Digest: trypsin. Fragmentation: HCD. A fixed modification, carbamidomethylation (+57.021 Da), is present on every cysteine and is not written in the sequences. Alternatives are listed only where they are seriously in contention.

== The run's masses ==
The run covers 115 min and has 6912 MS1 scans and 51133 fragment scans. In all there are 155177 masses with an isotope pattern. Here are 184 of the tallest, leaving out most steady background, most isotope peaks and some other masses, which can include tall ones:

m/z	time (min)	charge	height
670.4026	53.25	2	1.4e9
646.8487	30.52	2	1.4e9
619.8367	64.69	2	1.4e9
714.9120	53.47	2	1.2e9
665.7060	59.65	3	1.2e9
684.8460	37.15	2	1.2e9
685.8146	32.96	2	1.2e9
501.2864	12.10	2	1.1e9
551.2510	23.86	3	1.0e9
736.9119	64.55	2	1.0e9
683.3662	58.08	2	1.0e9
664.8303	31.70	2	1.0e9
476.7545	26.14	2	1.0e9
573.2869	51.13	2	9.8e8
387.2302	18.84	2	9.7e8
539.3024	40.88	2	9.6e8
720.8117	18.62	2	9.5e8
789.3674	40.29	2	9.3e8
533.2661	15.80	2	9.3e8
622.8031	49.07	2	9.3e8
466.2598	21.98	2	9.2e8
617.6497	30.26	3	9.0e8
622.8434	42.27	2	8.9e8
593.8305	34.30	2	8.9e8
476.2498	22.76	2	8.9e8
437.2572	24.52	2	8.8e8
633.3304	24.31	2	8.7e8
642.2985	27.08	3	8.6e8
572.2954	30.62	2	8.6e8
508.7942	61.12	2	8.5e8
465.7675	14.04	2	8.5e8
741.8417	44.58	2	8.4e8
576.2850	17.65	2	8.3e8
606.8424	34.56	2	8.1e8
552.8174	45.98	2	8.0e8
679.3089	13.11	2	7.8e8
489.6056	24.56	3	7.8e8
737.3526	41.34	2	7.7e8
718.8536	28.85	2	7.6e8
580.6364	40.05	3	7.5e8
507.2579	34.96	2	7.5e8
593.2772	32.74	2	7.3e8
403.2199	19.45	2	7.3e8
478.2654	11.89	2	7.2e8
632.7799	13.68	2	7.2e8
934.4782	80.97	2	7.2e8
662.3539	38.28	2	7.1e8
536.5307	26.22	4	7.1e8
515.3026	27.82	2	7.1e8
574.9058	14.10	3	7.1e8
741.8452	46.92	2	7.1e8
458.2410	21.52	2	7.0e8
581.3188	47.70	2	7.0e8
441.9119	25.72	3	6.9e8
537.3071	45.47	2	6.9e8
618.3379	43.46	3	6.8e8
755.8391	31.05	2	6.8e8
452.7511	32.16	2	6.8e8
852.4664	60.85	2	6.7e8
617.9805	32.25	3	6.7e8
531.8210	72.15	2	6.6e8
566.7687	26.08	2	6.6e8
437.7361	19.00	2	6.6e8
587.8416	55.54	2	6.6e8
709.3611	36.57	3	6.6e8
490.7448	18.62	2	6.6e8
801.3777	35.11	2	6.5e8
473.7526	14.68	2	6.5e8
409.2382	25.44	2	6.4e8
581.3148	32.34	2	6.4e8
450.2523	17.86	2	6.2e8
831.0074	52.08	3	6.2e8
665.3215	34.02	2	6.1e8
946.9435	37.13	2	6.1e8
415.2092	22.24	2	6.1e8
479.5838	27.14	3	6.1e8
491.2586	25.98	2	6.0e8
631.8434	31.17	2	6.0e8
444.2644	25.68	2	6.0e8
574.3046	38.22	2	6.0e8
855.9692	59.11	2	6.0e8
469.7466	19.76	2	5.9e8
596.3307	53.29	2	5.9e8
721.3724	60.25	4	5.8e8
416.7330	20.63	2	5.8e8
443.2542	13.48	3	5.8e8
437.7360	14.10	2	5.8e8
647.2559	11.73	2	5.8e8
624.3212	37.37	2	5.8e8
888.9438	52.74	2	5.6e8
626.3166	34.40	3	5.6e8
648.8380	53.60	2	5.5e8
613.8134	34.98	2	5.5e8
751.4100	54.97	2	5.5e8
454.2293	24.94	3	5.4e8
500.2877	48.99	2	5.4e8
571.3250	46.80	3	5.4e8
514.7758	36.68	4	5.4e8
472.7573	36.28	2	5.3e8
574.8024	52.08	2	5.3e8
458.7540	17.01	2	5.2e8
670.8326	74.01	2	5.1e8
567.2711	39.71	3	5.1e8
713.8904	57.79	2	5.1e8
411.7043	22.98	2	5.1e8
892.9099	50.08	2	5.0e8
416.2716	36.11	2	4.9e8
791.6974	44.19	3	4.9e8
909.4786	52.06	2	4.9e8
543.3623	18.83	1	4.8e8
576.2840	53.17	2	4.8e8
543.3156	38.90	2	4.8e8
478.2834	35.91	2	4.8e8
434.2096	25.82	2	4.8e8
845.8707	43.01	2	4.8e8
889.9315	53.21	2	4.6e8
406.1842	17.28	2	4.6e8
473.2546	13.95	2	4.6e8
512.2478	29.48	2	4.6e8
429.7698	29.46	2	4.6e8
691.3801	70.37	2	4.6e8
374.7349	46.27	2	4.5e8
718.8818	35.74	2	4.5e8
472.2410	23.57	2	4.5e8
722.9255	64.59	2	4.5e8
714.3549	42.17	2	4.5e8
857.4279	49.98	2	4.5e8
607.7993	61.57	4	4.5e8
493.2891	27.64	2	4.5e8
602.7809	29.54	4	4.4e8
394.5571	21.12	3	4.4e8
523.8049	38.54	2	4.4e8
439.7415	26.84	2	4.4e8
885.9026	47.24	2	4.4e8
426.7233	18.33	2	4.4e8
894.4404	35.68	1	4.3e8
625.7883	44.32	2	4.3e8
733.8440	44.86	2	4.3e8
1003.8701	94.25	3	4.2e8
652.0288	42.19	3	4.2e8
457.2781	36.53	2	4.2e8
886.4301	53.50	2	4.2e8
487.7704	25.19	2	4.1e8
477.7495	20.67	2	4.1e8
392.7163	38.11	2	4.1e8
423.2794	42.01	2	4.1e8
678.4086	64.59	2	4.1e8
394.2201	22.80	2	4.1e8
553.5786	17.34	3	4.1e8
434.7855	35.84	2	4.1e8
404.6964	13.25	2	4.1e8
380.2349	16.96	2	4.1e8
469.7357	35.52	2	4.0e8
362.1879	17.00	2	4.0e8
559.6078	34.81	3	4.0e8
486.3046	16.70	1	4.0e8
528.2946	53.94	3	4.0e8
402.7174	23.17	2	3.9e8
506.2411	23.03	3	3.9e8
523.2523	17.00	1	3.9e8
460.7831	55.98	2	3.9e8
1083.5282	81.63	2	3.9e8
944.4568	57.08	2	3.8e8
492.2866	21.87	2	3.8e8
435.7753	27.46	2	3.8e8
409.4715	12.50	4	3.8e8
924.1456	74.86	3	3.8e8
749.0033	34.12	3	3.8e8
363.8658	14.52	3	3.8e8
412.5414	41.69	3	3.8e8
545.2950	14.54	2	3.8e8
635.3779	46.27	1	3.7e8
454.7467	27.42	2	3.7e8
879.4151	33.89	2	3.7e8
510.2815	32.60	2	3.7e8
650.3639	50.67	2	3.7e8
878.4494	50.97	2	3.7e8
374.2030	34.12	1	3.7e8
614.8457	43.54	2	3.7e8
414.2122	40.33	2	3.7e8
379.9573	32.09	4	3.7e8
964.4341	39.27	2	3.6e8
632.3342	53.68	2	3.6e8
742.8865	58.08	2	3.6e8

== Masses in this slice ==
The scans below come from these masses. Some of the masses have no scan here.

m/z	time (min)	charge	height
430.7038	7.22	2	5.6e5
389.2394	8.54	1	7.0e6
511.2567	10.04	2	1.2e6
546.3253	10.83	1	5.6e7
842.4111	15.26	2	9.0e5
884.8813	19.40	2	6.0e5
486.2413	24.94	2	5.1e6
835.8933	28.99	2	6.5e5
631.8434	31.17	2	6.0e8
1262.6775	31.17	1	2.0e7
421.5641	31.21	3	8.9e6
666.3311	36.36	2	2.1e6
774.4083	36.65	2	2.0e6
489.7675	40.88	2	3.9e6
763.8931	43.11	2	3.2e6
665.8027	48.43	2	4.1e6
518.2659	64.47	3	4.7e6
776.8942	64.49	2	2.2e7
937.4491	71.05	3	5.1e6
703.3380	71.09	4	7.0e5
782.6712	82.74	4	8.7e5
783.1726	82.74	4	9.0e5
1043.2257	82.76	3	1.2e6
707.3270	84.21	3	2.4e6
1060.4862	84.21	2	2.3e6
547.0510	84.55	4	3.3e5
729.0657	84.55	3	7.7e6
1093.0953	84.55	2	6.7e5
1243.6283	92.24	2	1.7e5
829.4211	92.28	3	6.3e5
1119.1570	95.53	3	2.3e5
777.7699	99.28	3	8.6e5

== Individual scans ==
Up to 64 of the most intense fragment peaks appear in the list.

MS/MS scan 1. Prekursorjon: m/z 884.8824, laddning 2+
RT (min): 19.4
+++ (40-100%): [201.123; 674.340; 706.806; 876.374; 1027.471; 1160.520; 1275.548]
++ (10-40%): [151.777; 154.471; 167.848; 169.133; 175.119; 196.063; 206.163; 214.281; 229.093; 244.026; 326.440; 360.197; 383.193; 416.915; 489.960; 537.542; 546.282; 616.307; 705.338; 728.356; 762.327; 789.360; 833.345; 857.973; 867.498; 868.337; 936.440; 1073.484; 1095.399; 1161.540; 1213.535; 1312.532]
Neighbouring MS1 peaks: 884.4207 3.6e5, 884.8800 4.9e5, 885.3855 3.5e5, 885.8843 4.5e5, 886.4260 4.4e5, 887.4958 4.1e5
What it could be: {"NNQHDSHFDQWGQR": 0.99}
Ions assigned: 175.119 is y1 +R | 360.197 is y3 +GQ | 546.282 is y4 +W | 674.340 is y5 +Q | 789.360 is y6 +D | 936.440 is y7 +F | 1073.484 is y8 +H | 1160.520 is y9 +S | 1275.548 is y10 +D | 706.806 is y11^2 +H | 229.093 is b2 +NN | 762.327 is y12-17^2 | 876.374 is parent-17^2

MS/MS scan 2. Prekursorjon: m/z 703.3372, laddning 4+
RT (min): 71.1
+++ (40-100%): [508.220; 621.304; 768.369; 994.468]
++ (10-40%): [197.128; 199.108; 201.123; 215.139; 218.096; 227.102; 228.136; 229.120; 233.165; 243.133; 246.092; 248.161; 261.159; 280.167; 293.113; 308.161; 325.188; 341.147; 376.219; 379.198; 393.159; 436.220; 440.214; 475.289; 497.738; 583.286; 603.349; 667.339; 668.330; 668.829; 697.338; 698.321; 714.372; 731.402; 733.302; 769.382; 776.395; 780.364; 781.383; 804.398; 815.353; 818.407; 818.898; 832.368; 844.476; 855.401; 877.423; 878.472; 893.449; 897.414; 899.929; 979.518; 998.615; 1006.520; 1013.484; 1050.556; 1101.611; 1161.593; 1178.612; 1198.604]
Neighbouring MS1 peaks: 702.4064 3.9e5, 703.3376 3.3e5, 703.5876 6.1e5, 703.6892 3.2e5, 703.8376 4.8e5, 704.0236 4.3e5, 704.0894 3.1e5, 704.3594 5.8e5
What it could be: {"QPVAGFDASPVFHVSNYPEFISMDR": 0.90}
Ions assigned: 508.220 is y4 | 621.304 is y5 +I | 768.369 is y6 +F | 897.414 is y7 +E | 994.468 is y8 +P | 497.738 is y8^2 | 325.188 is b3 +QPV | 308.161 is b3-17 | 379.198 is b4-17 | 436.220 is b5-17 | 583.286 is b6-17 | 697.338 is b7-18 | 698.321 is b7-17 | 855.401 is b9-18 | 668.330 is b13-18^2 | 818.407 is b16-18^2 | 818.898 is b16-17^2 | 899.929 is b17-18^2 | 197.128 is internal PV | 199.108 is internal PE-28 | 201.123 is internal IS | 227.102 is internal PE | 228.136 is internal VAG | 233.165 is internal FI-28 | 261.159 is internal FI | 668.829 is b13-18^2 isotope
Probably co-isolated: NMFPENVVQATFQQVQTK, charge 3, m/z 703.69; its peaks: 246.092 is b2 | 248.161 is y2 | 376.219 is y3 | 393.159 is b3 | 475.289 is y4 | 603.349 is y5 | 731.402 is y6 | 733.302 is b6 | 832.368 is b7 | 878.472 is y7 | 979.518 is y8 | 1050.556 is y9 | 1178.612 is y10

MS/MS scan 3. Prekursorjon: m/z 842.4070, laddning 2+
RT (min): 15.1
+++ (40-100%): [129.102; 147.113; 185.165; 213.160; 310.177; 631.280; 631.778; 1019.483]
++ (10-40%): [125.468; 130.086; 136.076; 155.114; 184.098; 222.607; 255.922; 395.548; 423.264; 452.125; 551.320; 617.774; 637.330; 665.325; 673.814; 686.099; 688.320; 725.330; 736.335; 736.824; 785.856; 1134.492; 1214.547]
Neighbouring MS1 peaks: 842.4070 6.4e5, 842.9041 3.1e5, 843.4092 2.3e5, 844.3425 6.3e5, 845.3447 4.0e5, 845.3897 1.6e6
What it could be: {"LVEEGHSEHDQIYK": 0.99}
Ions assigned: 147.113 is y1 +K | 310.177 is y2 +Y | 423.264 is y3 +I | 551.320 is y4 +Q | 1019.483 is y8 | 736.335 is y12^2 | 785.856 is y13^2 +V | 213.160 is b2 +LV | 665.325 is b6 | 631.280 is b11^2 | 129.102 is y1-18 | 130.086 is y1-17 | 185.165 is a2 | 637.330 is a6 | 136.076 is immonium Y | 631.778 is b11^2 isotope

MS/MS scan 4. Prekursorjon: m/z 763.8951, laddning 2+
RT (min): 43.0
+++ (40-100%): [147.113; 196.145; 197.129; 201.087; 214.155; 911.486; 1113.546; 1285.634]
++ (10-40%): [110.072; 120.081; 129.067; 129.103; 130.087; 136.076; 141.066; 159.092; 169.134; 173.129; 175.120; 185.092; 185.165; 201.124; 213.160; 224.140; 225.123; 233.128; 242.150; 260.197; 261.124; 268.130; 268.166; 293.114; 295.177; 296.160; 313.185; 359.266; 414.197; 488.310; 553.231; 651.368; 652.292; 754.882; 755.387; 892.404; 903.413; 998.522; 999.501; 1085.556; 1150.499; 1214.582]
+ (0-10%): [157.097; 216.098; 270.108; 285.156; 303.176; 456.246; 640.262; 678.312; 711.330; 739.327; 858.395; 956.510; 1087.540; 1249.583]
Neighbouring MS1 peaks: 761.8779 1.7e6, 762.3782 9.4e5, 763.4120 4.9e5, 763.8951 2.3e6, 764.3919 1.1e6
What it could be: {"QLAESSPYYEVIK": 0.99}
Ions assigned: 147.113 is y1 +K | 260.197 is y2 +I | 359.266 is y3 +V | 488.310 is y4 +E | 651.368 is y5 +Y | 911.486 is y7 +PY | 456.246 is y7^2 | 998.522 is y8 +S | 1085.556 is y9 +S | 1214.582 is y10 +E | 1285.634 is y11 +A | 242.150 is b2 +QL | 313.185 is b3 +A | 129.103 is y1-18 | 130.087 is y1-17 | 224.140 is b2-18 | 225.123 is b2-17 | 295.177 is b3-18 | 296.160 is b3-17 | 858.395 is b8-18 | 1150.499 is b10-18 | 1249.583 is b11-18 | 214.155 is a2 | 754.882 is parent-18^2 | 755.387 is parent-17^2 | 157.097 is internal SP-28 | 185.092 is internal SP | 185.165 is internal VI-28 | 201.087 is internal AE | 213.160 is internal VI | 233.128 is internal PY-28 | 261.124 is internal PY | 293.114 is internal YE | 553.231 is internal PYYE | 136.076 is immonium Y

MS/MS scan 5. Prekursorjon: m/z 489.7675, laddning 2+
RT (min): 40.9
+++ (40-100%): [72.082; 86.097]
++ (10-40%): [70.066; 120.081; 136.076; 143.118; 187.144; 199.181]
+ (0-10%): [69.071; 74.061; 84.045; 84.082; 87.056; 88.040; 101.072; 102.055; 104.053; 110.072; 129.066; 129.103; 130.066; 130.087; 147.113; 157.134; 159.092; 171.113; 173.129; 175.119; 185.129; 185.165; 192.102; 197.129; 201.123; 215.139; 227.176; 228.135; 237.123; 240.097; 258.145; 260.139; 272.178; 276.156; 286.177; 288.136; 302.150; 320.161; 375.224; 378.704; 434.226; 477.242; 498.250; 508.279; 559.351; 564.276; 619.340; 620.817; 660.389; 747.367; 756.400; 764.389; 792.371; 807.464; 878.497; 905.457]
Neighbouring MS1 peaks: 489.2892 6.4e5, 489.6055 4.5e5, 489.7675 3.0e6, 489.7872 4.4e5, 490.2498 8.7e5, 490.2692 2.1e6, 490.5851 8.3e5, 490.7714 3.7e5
What it could be: not identified

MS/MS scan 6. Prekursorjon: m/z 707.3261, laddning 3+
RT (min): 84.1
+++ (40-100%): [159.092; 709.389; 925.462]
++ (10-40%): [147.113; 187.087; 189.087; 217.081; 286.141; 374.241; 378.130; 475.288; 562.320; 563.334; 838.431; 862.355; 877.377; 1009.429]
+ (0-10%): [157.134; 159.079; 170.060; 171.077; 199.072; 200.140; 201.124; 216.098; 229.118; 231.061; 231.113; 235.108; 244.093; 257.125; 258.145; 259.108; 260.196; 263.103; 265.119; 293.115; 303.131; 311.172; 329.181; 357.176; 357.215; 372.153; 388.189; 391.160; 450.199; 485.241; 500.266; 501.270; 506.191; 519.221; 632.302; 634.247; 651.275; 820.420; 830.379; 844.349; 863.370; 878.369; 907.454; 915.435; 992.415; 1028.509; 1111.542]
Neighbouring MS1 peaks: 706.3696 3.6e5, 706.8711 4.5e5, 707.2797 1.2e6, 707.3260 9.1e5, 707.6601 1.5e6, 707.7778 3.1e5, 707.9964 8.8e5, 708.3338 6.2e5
What it could be: {"LDGAQFDDFWSEFSTNIK": 0.99}
Ions assigned: 147.113 is y1 +K | 260.196 is y2 +I | 374.241 is y3 +N | 475.288 is y4 +T | 562.320 is y5 +S | 709.389 is y6 +F | 838.431 is y7 +E | 925.462 is y8 +S | 1111.542 is y9 +W | 229.118 is b2 +LD | 286.141 is b3 +G | 357.176 is b4 +A | 485.241 is b5 +Q | 632.302 is b6 +F | 862.355 is b8 +DD | 1009.429 is b9 +F | 357.215 is y3-17 | 820.420 is y7-18 | 907.454 is y8-18 | 844.349 is b8-18 | 201.124 is a2 | 258.145 is a3 | 329.181 is a4 | 171.077 is internal ST-18 | 189.087 is internal ST | 199.072 is internal SE-18 | 216.098 is internal TN | 217.081 is internal SE | 231.061 is internal DD | 235.108 is internal FS | 244.093 is internal DGA | 257.125 is internal GAQ | 263.103 is internal FD | 303.131 is internal STN | 372.153 is internal DGAQ | 378.130 is internal FDD | 391.160 is internal QFD | 450.199 is internal FSTN | 506.191 is internal QFDD | 159.092 is immonium W

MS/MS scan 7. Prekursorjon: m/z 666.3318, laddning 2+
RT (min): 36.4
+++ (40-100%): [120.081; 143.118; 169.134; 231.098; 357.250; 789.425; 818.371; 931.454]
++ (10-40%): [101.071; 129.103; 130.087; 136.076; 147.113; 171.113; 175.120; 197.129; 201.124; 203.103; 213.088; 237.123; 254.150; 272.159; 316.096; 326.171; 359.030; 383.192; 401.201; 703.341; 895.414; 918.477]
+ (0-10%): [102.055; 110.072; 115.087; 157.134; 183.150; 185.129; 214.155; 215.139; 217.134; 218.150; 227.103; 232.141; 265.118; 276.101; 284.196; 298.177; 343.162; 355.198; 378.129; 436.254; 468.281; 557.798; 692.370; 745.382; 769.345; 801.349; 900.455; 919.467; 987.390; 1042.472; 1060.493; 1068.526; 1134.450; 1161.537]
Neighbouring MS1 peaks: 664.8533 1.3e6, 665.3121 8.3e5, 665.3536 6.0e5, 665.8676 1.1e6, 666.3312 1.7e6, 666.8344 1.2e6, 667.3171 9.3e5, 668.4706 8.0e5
What it could be: unidentified

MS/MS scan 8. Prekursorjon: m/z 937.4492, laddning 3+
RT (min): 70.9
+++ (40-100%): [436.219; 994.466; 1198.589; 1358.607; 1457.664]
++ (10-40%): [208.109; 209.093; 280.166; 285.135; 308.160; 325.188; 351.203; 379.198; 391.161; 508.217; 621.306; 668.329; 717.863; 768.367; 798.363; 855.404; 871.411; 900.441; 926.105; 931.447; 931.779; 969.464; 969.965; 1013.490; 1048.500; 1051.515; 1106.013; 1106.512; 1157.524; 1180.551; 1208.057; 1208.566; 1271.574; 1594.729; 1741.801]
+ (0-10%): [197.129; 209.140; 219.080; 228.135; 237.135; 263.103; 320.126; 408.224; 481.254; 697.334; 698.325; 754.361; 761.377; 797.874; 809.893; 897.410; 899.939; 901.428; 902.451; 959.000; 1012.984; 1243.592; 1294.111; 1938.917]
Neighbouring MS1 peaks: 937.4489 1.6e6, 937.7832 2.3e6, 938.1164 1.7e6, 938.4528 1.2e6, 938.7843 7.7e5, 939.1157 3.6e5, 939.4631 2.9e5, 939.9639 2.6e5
Same neutral mass as scan 2, in a different charge state and at about the same time. Recurring here: scan 2's b3, y4, y5, y6, y7 and y8.
What it could be: {"QPVAGFDASPVFHVSNYPEFISMDR": 0.99}
Ions assigned: 508.217 is y4 | 621.306 is y5 +I | 768.367 is y6 +F | 897.410 is y7 +E | 994.466 is y8 +P | 1157.524 is y9 +Y | 1271.574 is y10 +N | 1358.607 is y11 +S | 1457.664 is y12 +V | 1594.729 is y13 +H | 797.874 is y13^2 | 1741.801 is y14 +F | 871.411 is y14^2 | 969.464 is y16^2 +PV | 1012.984 is y17^2 +S | 1048.500 is y18^2 +A | 1106.013 is y19^2 +D | 1208.057 is y21^2 +GF | 1243.592 is y22^2 +A | 325.188 is b3 +QPV | 208.109 is b2-18 | 209.093 is b2-17 | 308.160 is b3-17 | 379.198 is b4-17 | 436.219 is b5-17 | 697.334 is b7-18 | 698.325 is b7-17 | 855.404 is b9-18 | 1051.515 is b11-18 | 1198.589 is b12-18 | 668.329 is b13-18^2 | 717.863 is b14-18^2 | 761.377 is b15-18^2 | 899.939 is b17-18^2 | 1013.490 is b19-17^2 | 931.447 is parent-18^3 | 931.779 is parent-17^3 | 197.129 is internal PV | 209.140 is internal HV-28 | 219.080 is internal SM | 228.135 is internal VAG | 237.135 is internal HV | 263.103 is internal FD | 285.135 is internal FH | 320.126 is internal GFD | 391.161 is internal AGFD | 481.254 is internal PVFH | 900.441 is b17-18^2 isotope | 969.965 is y16^2 isotope | 1106.512 is y19^2 isotope | 1208.566 is y21^2 isotope

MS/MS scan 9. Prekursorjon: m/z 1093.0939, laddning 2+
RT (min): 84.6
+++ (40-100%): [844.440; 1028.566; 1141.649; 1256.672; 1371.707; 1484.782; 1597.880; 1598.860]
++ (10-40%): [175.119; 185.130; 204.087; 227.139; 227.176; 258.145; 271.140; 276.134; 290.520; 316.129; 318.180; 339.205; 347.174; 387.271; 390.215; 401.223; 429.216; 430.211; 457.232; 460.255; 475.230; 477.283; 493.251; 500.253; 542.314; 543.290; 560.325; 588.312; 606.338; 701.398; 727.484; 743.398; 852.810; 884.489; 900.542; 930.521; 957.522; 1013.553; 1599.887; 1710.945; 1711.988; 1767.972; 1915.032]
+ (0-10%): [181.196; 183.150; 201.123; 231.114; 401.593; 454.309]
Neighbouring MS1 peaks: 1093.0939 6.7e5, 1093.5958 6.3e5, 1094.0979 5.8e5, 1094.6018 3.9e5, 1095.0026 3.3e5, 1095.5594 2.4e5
What it could be: {"AAQFGLLLDDIAITHLNFGR": 0.99}
Ions assigned: 175.119 is y1 +R | 493.251 is y4 +NFG | 606.338 is y5 +L | 743.398 is y6 +H | 844.440 is y7 +T | 957.522 is y8 +I | 1028.566 is y9 +A | 1141.649 is y10 +I | 1256.672 is y11 +D | 1371.707 is y12 +D | 1484.782 is y13 +L | 1597.880 is y14 +L | 1710.945 is y15 +L | 1767.972 is y16 +G | 884.489 is y16^2 | 1915.032 is y17 +F | 271.140 is b3 +AAQ | 475.230 is b5 +FG | 588.312 is b6 +L | 701.398 is b7 +L | 1013.553 is y18-17^2 | 185.130 is internal IA | 227.176 is internal LL | 276.134 is internal QF | 318.180 is internal FGL | 347.174 is internal AQF | 457.232 is internal LLDD

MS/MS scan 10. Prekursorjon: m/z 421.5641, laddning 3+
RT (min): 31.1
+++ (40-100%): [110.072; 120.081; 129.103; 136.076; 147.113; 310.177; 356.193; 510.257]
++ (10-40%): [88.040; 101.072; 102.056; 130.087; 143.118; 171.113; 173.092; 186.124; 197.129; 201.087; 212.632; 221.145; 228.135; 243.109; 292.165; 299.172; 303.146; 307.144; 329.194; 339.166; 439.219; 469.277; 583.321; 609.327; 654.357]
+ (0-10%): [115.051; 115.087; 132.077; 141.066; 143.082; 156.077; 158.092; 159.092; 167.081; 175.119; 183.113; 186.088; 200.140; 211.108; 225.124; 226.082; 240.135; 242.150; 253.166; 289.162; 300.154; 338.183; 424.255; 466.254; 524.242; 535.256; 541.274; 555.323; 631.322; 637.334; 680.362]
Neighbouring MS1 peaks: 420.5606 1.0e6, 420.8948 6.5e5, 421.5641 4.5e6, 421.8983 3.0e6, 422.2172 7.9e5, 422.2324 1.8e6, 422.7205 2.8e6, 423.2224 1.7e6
What it could be: {"LNQINAVAEYK": 0.99}
Ions assigned: 147.113 is y1 +K | 310.177 is y2 +Y | 439.219 is y3 +E | 510.257 is y4 +A | 609.327 is y5 +V | 680.362 is y6 +A | 228.135 is b2 +LN | 356.193 is b3 +Q | 469.277 is b4 +I | 583.321 is b5 +N | 654.357 is b6 +A | 129.103 is y1-18 | 130.087 is y1-17 | 292.165 is y2-18 | 211.108 is b2-17 | 338.183 is b3-18 | 339.166 is b3-17 | 637.334 is b6-17 | 200.140 is a2 | 555.323 is a5 | 143.118 is internal AV-28 | 158.092 is internal NA-28 | 171.113 is internal AV | 173.092 is internal AE-28 | 186.088 is internal NA | 201.087 is internal AE | 242.150 is internal QI | 243.109 is internal NQ | 299.172 is internal INA | 300.154 is internal VAE | 101.072 is immonium Q | 102.056 is immonium E | 136.076 is immonium Y

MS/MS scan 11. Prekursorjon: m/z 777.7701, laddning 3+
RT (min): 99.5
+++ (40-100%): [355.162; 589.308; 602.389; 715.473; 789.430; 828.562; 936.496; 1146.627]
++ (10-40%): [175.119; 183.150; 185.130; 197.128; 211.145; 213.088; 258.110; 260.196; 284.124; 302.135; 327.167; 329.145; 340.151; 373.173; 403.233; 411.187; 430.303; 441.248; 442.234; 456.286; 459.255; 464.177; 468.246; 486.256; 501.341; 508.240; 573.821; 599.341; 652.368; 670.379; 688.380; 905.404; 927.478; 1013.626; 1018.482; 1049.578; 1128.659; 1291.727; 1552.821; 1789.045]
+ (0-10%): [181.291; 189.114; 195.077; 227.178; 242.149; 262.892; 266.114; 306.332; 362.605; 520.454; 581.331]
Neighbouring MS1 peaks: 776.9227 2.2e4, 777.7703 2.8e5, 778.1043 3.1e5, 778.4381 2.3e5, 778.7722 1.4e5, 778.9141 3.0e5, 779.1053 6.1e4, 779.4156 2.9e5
What it could be: {"ETAAILAEQIYDNALITAGLIK": 0.99}
Ions assigned: 260.196 is y2 +IK | 430.303 is y4 +GL | 501.341 is y5 +A | 602.389 is y6 +T | 715.473 is y7 +I | 828.562 is y8 +L | 1128.659 is y11 +DNA | 1291.727 is y12 +Y | 302.135 is b3 +ETA | 373.173 is b4 +A | 486.256 is b5 +I | 599.341 is b6 +L | 670.379 is b7 +A | 927.478 is b9 +EQ | 213.088 is b2-18 | 284.124 is b3-18 | 355.162 is b4-18 | 468.246 is b5-18 | 581.331 is b6-18 | 652.368 is b7-18 | 242.149 is internal AGL | 329.145 is internal AEQ | 442.234 is internal LAEQ | 464.177 is internal YDNA

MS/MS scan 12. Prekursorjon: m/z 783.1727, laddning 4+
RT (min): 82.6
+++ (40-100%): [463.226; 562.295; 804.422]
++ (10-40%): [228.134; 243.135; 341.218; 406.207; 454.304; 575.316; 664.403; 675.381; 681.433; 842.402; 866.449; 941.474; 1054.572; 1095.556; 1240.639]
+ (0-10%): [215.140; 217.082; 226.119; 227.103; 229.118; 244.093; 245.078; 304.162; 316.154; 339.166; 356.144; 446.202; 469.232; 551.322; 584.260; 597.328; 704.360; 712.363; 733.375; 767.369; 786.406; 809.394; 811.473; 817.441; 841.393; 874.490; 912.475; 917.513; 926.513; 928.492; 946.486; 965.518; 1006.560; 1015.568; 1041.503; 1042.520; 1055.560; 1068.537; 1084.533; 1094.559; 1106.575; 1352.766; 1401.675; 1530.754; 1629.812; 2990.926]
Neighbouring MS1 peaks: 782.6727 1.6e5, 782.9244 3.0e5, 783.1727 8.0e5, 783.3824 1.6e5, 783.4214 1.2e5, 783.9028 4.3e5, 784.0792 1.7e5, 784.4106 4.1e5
What it could be: {"QVLINLFADGVSIKPEEIDEIEIVGGSSR as its M+2 isotope": 0.90}
Ions assigned: 406.207 is y4 | 463.226 is y5 +G | 562.295 is y6 +V | 675.381 is y7 +I | 804.422 is y8 +E | 917.513 is y9 +I | 1629.812 is y15 | 228.134 is b2 +QV | 341.218 is b3 +L | 454.304 is b4 +I | 681.433 is b6 +NL | 446.202 is y5-17 | 786.406 is y8-18 | 551.322 is b5-17 | 664.403 is b6-17 | 811.473 is b7-17 | 1054.572 is b10-17 | 1352.766 is b13-18 | 215.140 is internal EI-28 | 217.082 is internal DE-28 | 227.103 is internal PE | 229.118 is internal ID | 243.135 is internal EI | 244.093 is internal ADG | 245.078 is internal DE | 356.144 is internal PEE | 469.232 is internal PEEI | 584.260 is internal PEEID

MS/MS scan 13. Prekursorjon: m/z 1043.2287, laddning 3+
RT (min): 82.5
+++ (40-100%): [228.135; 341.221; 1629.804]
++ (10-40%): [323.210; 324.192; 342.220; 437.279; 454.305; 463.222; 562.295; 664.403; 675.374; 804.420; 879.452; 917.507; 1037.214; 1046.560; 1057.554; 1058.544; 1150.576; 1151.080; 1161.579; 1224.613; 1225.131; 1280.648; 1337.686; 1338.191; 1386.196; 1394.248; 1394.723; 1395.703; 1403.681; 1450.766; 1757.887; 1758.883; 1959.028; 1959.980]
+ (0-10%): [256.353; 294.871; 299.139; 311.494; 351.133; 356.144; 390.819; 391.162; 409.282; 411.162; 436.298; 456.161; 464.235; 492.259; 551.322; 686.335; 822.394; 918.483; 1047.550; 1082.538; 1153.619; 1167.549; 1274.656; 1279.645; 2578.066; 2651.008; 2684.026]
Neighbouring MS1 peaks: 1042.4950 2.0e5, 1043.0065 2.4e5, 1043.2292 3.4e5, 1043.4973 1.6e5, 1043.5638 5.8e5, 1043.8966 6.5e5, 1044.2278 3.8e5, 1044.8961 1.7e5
What it could be: {"QVLINLFADGVSIKPEEIDEIEIVGGSSR": 0.99}
Ions assigned: 463.222 is y5 | 562.295 is y6 +V | 675.374 is y7 +I | 804.420 is y8 +E | 917.507 is y9 +I | 1046.560 is y10 +E | 1161.579 is y11 +D | 1274.656 is y12 +I | 1403.681 is y13 +E | 1629.804 is y15 +PE | 1757.887 is y16 +K | 879.452 is y16^2 | 1057.554 is y20^2 | 1150.576 is y22^2 +AD | 1280.648 is y24^2 +LF | 1337.686 is y25^2 +N | 1394.248 is y26^2 +I | 1450.766 is y27^2 +L | 228.135 is b2 +QV | 341.221 is b3 +L | 454.305 is b4 +I | 323.210 is b3-18 | 324.192 is b3-17 | 436.298 is b4-18 | 437.279 is b4-17 | 551.322 is b5-17 | 664.403 is b6-17 | 1153.619 is b11-17 | 918.483 is b17-18^2 | 1037.214 is parent-18^3 | 356.144 is internal PEE | 391.162 is internal FADG | 1151.080 is y22^2 isotope | 1338.191 is y25^2 isotope | 1758.883 is y16 isotope

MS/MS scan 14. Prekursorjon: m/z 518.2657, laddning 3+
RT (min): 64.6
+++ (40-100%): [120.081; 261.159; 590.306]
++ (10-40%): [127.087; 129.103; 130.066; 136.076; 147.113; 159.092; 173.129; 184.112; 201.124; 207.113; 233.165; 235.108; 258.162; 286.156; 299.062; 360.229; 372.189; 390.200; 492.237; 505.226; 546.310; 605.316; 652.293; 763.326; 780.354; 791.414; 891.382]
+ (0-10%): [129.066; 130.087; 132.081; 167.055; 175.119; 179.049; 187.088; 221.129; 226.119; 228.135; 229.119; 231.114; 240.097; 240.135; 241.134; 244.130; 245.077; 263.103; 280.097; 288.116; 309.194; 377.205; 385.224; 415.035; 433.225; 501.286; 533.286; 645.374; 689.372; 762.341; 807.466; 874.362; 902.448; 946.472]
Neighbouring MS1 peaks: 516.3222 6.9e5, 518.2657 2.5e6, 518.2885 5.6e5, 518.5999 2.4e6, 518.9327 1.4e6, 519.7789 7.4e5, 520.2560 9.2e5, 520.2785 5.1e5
What it could be: {"FLVWVQQFDENK": 0.99}
Ions assigned: 147.113 is y1 +K | 390.200 is y3 +EN | 505.226 is y4 +D | 652.293 is y5 +F | 780.354 is y6 +Q | 261.159 is b2 +FL | 360.229 is b3 +V | 546.310 is b4 +W | 645.374 is b5 +V | 129.103 is y1-18 | 130.087 is y1-17 | 244.130 is y2-17 | 372.189 is y3-18 | 187.088 is y3-17^2 | 762.341 is y6-18 | 763.326 is y6-17 | 891.382 is y7-17 | 233.165 is a2 | 228.135 is internal VQ | 235.108 is internal FD-28 | 245.077 is internal DE | 258.162 is internal VW-28 | 263.103 is internal FD | 286.156 is internal VW | 385.224 is internal VWV | 120.081 is immonium F | 159.092 is immonium W

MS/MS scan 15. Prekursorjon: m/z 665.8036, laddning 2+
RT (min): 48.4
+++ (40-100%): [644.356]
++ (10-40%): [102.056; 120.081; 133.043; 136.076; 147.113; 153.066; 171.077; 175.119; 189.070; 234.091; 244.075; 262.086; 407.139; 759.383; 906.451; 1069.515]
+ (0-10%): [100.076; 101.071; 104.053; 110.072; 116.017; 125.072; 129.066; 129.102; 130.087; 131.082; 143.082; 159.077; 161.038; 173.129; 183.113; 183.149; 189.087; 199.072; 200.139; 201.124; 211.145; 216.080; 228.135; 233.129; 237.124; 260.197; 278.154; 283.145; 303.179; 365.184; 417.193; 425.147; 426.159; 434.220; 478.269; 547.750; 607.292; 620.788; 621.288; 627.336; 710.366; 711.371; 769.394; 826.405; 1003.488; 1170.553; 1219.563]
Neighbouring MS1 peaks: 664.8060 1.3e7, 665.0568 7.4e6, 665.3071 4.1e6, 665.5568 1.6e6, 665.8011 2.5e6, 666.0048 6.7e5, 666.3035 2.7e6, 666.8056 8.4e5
What it could be: {"CTYFDPIMQR": 0.99}
Ions assigned: 175.119 is y1 +R | 303.179 is y2 +Q | 434.220 is y3 +M | 644.356 is y5 +PI | 759.383 is y6 +D | 906.451 is y7 +F | 1069.515 is y8 +Y | 1170.553 is y9 +T | 262.086 is b2 +CT | 425.147 is b3 +Y | 417.193 is y3-17 | 244.075 is b2-18 | 407.139 is b3-18 | 133.043 is a1 | 234.091 is a2 | 183.149 is internal PI-28 | 211.145 is internal PI | 101.071 is immonium Q | 104.053 is immonium M | 120.081 is immonium F | 136.076 is immonium Y

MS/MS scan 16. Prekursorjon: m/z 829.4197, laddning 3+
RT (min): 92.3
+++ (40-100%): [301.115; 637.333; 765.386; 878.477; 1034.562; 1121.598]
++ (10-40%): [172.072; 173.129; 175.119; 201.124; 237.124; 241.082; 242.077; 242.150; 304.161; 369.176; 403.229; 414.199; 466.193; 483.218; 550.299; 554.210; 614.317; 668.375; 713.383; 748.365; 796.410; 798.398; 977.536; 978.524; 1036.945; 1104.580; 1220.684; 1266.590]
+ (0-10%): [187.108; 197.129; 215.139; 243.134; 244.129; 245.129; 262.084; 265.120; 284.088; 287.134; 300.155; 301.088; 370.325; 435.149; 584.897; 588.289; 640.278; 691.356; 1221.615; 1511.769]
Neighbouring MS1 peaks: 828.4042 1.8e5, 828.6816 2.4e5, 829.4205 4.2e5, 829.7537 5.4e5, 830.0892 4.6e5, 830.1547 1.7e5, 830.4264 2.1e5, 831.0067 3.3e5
What it could be: {"NGEISLVTYSSDVSGVIQSFVER": 0.99}
Ions assigned: 175.119 is y1 +R | 304.161 is y2 +E | 403.229 is y3 +V | 550.299 is y4 +F | 637.333 is y5 +S | 765.386 is y6 +Q | 878.477 is y7 +I | 977.536 is y8 +V | 1034.562 is y9 +G | 1121.598 is y10 +S | 1220.684 is y11 +V | 172.072 is b2 +NG | 301.115 is b3 +E | 414.199 is b4 +I | 614.317 is b6 +SL | 713.383 is b7 +V | 1266.590 is b12 | 287.134 is y2-17 | 748.365 is y6-17 | 1104.580 is y10-17 | 284.088 is b3-17 | 483.218 is b5-18 | 796.410 is b8-18 | 173.129 is internal IS-28 | 187.108 is internal VS | 201.124 is internal IS | 215.139 is internal EI-28 | 237.124 is internal TY-28 | 242.150 is internal IQ | 243.134 is internal EI | 244.129 is internal VSG | 265.120 is internal TY | 300.155 is internal GEI

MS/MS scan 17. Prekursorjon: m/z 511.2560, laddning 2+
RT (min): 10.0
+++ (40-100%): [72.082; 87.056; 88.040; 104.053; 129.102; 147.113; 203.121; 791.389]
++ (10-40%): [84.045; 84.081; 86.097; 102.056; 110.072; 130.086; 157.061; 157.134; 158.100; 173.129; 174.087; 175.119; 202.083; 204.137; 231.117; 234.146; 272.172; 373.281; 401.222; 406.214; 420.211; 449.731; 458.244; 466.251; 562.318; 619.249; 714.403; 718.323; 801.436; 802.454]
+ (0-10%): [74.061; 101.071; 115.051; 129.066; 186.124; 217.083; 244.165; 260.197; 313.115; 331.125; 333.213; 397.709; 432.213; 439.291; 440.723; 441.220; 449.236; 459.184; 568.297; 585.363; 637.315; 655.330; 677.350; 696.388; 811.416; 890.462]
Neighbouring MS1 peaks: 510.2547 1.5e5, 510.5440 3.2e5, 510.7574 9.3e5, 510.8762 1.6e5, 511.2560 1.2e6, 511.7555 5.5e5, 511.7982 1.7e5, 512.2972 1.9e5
What it could be: {"MVNDTQVSK": 0.99}
Ions assigned: 147.113 is y1 +K | 234.146 is y2 +S | 333.213 is y3 +V | 562.318 is y5 +TQ | 677.350 is y6 +D | 791.389 is y7 +N | 890.462 is y8 +V | 231.117 is b2 +MV | 129.102 is y1-18 | 130.086 is y1-17 | 203.121 is a2 | 313.115 is internal NDT-18 | 331.125 is internal NDT | 459.184 is internal NDTQ | 72.082 is immonium V | 74.061 is immonium T | 84.045 is immonium Q-17 | 84.081 is immonium K-17 | 87.056 is immonium N | 88.040 is immonium D | 101.071 is immonium Q | 104.053 is immonium M

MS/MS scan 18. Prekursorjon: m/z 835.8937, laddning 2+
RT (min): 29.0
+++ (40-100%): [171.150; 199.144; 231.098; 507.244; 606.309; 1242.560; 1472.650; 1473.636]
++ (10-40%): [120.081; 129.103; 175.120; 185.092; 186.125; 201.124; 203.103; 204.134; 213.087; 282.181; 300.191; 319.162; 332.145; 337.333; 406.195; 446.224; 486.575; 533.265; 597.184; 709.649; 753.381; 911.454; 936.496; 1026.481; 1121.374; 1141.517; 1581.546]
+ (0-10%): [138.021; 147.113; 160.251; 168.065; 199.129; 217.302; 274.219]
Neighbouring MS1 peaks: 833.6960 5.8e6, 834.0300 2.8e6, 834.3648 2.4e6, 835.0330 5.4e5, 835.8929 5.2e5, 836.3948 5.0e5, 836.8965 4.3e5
What it could be: {"VVTETDDGTFVTSDGK": 0.99}
Ions assigned: 147.113 is y1 +K | 204.134 is y2 +G | 319.162 is y3 +D | 406.195 is y4 +S | 507.244 is y5 +T | 606.309 is y6 +V | 753.381 is y7 +F | 911.454 is y9 +GT | 1026.481 is y10 +D | 1141.517 is y11 +D | 1242.560 is y12 +T | 1472.650 is y14 +TE | 199.144 is b2 +VV | 300.191 is b3 +T | 129.103 is y1-18 | 186.125 is y2-18 | 282.181 is b3-18 | 171.150 is a2 | 201.124 is internal VT | 203.103 is internal TE-28 | 213.087 is internal TE-18 | 231.098 is internal TE | 332.145 is internal TET | 120.081 is immonium F

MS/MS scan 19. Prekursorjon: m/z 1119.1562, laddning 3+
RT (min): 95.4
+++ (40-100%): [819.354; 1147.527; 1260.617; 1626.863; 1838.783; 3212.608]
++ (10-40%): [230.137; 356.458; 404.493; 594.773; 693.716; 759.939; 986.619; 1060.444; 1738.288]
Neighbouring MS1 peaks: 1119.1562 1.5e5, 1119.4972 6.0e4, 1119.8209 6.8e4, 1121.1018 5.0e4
What it could be: {"TNEMLTNDEECISDELEAIGTAVEEEQER as its M+1 isotope": 0.50}
Ions assigned: 819.354 is y6 | 1147.527 is y10 | 1260.617 is y11 +I

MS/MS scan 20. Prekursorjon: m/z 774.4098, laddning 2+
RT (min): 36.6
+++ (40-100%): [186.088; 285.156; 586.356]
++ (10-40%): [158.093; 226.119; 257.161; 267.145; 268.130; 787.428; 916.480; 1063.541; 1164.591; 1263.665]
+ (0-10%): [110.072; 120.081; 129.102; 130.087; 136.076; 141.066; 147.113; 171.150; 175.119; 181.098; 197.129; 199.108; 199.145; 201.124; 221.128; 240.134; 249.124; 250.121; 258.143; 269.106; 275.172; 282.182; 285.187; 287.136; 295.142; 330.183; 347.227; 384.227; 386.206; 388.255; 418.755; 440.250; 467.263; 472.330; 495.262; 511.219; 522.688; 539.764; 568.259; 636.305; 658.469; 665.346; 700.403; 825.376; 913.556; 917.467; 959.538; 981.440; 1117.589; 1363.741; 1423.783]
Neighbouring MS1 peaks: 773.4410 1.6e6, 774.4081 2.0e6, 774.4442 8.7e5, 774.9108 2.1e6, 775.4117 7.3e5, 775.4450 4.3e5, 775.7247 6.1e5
What it could be: {"NAVVTFESNPTIQK": 0.99}
Ions assigned: 147.113 is y1 +K | 275.172 is y2 +Q | 388.255 is y3 +I | 586.356 is y5 +PT | 700.403 is y6 +N | 787.428 is y7 +S | 916.480 is y8 +E | 1063.541 is y9 +F | 1164.591 is y10 +T | 1263.665 is y11 +V | 186.088 is b2 +NA | 285.156 is b3 +V | 384.227 is b4 +V | 129.102 is y1-18 | 130.087 is y1-17 | 258.143 is y2-17 | 267.145 is b3-18 | 268.130 is b3-17 | 467.263 is b5-18 | 158.093 is a2 | 257.161 is a3 | 171.150 is internal VV-28 | 181.098 is internal PT-18 | 199.108 is internal PT | 199.145 is internal VV | 201.124 is internal VT | 221.128 is internal TF-28 | 249.124 is internal TF | 440.250 is internal PTIQ | 120.081 is immonium F

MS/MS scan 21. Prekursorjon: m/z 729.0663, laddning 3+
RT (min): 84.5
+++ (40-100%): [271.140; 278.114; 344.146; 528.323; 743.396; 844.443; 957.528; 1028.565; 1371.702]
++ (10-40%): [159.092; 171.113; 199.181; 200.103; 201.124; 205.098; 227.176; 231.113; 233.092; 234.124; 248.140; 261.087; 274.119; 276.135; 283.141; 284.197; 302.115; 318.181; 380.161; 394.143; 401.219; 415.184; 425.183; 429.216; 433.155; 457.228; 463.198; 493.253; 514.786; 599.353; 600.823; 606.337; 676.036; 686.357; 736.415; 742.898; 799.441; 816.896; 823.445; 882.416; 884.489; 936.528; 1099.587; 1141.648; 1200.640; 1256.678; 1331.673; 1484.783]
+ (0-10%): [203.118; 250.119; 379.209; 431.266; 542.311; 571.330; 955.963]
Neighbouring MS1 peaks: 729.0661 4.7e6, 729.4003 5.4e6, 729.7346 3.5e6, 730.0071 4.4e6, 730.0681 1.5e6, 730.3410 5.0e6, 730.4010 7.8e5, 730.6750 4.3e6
Same neutral mass as scan 9, in a different charge state and at about the same time. Recurring here: that scan's y7, y8, y9, y10, y11, y12, y13 and y16^2.
What it could be: {"AAQFGLLLDDIAITHLNFGR": 0.99}
Ions assigned: 379.209 is y3 +FGR | 493.253 is y4 +N | 606.337 is y5 +L | 743.396 is y6 +H | 844.443 is y7 +T | 957.528 is y8 +I | 1028.565 is y9 +A | 514.786 is y9^2 | 1141.648 is y10 +I | 571.330 is y10^2 | 1256.678 is y11 +D | 1371.702 is y12 +D | 686.357 is y12^2 | 1484.783 is y13 +L | 742.898 is y13^2 | 799.441 is y14^2 +L | 884.489 is y16^2 +GL | 271.140 is b3 +AAQ | 171.113 is internal GL | 199.181 is internal LL-28 | 200.103 is internal AQ | 205.098 is internal FG | 227.176 is internal LL | 248.140 is internal QF-28 | 276.135 is internal QF | 284.197 is internal GLL | 318.181 is internal FGL | 344.146 is internal LDD | 415.184 is internal DDIA | 431.266 is internal FGLL | 457.228 is internal LLDD
Probably co-isolated: YNFMDWMTYLSHAPNAVK, charge 3, m/z 730.01; its peaks: 278.114 is b2 | 425.183 is b3 | 599.353 is y6 | 736.415 is y7 | 823.445 is y8 | 936.528 is y9 | 1099.587 is y10 | 1200.640 is y11 | 1331.673 is y12

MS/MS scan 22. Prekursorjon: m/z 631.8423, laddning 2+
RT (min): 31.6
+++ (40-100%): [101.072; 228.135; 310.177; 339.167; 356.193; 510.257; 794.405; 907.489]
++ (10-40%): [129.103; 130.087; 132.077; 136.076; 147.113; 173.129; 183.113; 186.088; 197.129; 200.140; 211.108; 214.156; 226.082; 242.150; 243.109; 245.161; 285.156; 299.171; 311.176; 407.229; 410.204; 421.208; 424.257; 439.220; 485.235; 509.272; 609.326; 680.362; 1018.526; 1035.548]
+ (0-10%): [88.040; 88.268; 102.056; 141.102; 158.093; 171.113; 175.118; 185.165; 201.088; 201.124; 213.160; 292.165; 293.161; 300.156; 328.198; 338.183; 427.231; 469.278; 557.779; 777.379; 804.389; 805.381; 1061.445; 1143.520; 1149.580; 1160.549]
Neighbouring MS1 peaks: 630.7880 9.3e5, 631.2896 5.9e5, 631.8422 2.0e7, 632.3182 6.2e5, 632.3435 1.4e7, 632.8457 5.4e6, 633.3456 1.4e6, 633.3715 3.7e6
Same neutral mass as scan 10, in a different charge state. Shared peaks include that scan's b3, b4, y1, y2, y3, y4, y5 and y6.
What it could be: {"LNQINAVAEYK": 0.99}
Ions assigned: 147.113 is y1 +K | 310.177 is y2 +Y | 439.220 is y3 +E | 510.257 is y4 +A | 609.326 is y5 +V | 680.362 is y6 +A | 794.405 is y7 +N | 907.489 is y8 +I | 1035.548 is y9 +Q | 228.135 is b2 +LN | 356.193 is b3 +Q | 469.278 is b4 +I | 129.103 is y1-18 | 130.087 is y1-17 | 292.165 is y2-18 | 421.208 is y3-18 | 777.379 is y7-17 | 1018.526 is y9-17 | 509.272 is y9-18^2 | 211.108 is b2-17 | 338.183 is b3-18 | 339.167 is b3-17 | 200.140 is a2 | 328.198 is a3 | 158.093 is internal NA-28 | 171.113 is internal AV | 186.088 is internal NA | 201.088 is internal AE | 214.156 is internal QI-28 | 242.150 is internal QI | 243.109 is internal NQ | 285.156 is internal NAV | 299.171 is internal INA | 300.156 is internal VAE | 427.231 is internal QINA | 101.072 is immonium Q | 102.056 is immonium E | 136.076 is immonium Y

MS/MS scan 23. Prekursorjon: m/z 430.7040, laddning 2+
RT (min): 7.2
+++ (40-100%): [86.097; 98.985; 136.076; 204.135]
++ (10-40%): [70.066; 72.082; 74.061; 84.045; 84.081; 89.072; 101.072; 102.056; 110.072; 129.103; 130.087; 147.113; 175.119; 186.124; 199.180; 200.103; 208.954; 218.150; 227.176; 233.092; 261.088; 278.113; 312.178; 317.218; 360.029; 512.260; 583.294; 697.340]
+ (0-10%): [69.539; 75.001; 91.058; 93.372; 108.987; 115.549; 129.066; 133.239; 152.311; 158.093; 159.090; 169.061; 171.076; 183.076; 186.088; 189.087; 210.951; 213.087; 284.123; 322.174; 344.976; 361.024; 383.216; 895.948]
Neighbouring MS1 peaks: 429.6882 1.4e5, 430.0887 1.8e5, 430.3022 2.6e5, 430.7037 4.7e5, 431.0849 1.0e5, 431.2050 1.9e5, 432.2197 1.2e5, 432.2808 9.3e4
What it could be: {"YNAEAHR": 0.99}
Ions assigned: 175.119 is y1 +R | 312.178 is y2 +H | 383.216 is y3 +A | 512.260 is y4 +E | 583.294 is y5 +A | 697.340 is y6 +N | 278.113 is b2 +YN | 158.093 is y1-17 | 261.088 is b2-17 | 84.045 is immonium E-18 | 102.056 is immonium E | 110.072 is immonium H | 136.076 is immonium Y

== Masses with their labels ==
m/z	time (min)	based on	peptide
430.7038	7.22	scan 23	YNAEAHR
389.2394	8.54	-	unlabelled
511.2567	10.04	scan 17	MVNDTQVSK
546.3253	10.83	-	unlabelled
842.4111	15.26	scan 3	LVEEGHSEHDQIYK
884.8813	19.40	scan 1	NNQHDSHFDQWGQR
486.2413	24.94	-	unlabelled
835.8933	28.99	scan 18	VVTETDDGTFVTSDGK
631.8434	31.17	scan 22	LNQINAVAEYK
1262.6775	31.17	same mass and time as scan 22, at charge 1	LNQINAVAEYK
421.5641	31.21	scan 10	LNQINAVAEYK
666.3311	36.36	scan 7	unlabelled
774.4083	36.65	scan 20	NAVVTFESNPTIQK
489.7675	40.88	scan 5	unlabelled
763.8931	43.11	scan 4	QLAESSPYYEVIK
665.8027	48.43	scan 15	CTYFDPIMQR
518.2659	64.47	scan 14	FLVWVQQFDENK
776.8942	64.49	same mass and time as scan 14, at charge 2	FLVWVQQFDENK
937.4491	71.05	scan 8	QPVAGFDASPVFHVSNYPEFISMDR
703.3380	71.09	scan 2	QPVAGFDASPVFHVSNYPEFISMDR
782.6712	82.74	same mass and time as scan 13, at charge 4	QVLINLFADGVSIKPEEIDEIEIVGGSSR
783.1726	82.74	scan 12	QVLINLFADGVSIKPEEIDEIEIVGGSSR as its M+2 isotope
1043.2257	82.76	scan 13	QVLINLFADGVSIKPEEIDEIEIVGGSSR
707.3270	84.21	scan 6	LDGAQFDDFWSEFSTNIK
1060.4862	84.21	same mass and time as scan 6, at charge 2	LDGAQFDDFWSEFSTNIK
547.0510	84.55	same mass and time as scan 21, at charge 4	AAQFGLLLDDIAITHLNFGR
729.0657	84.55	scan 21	AAQFGLLLDDIAITHLNFGR
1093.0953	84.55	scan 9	AAQFGLLLDDIAITHLNFGR
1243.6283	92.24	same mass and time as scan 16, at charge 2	NGEISLVTYSSDVSGVIQSFVER
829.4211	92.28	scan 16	NGEISLVTYSSDVSGVIQSFVER
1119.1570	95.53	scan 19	TNEMLTNDEECISDELEAIGTAVEEEQER as its M+1 isotope (uncertain)
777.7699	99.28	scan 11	ETAAILAEQIYDNALITAGLIK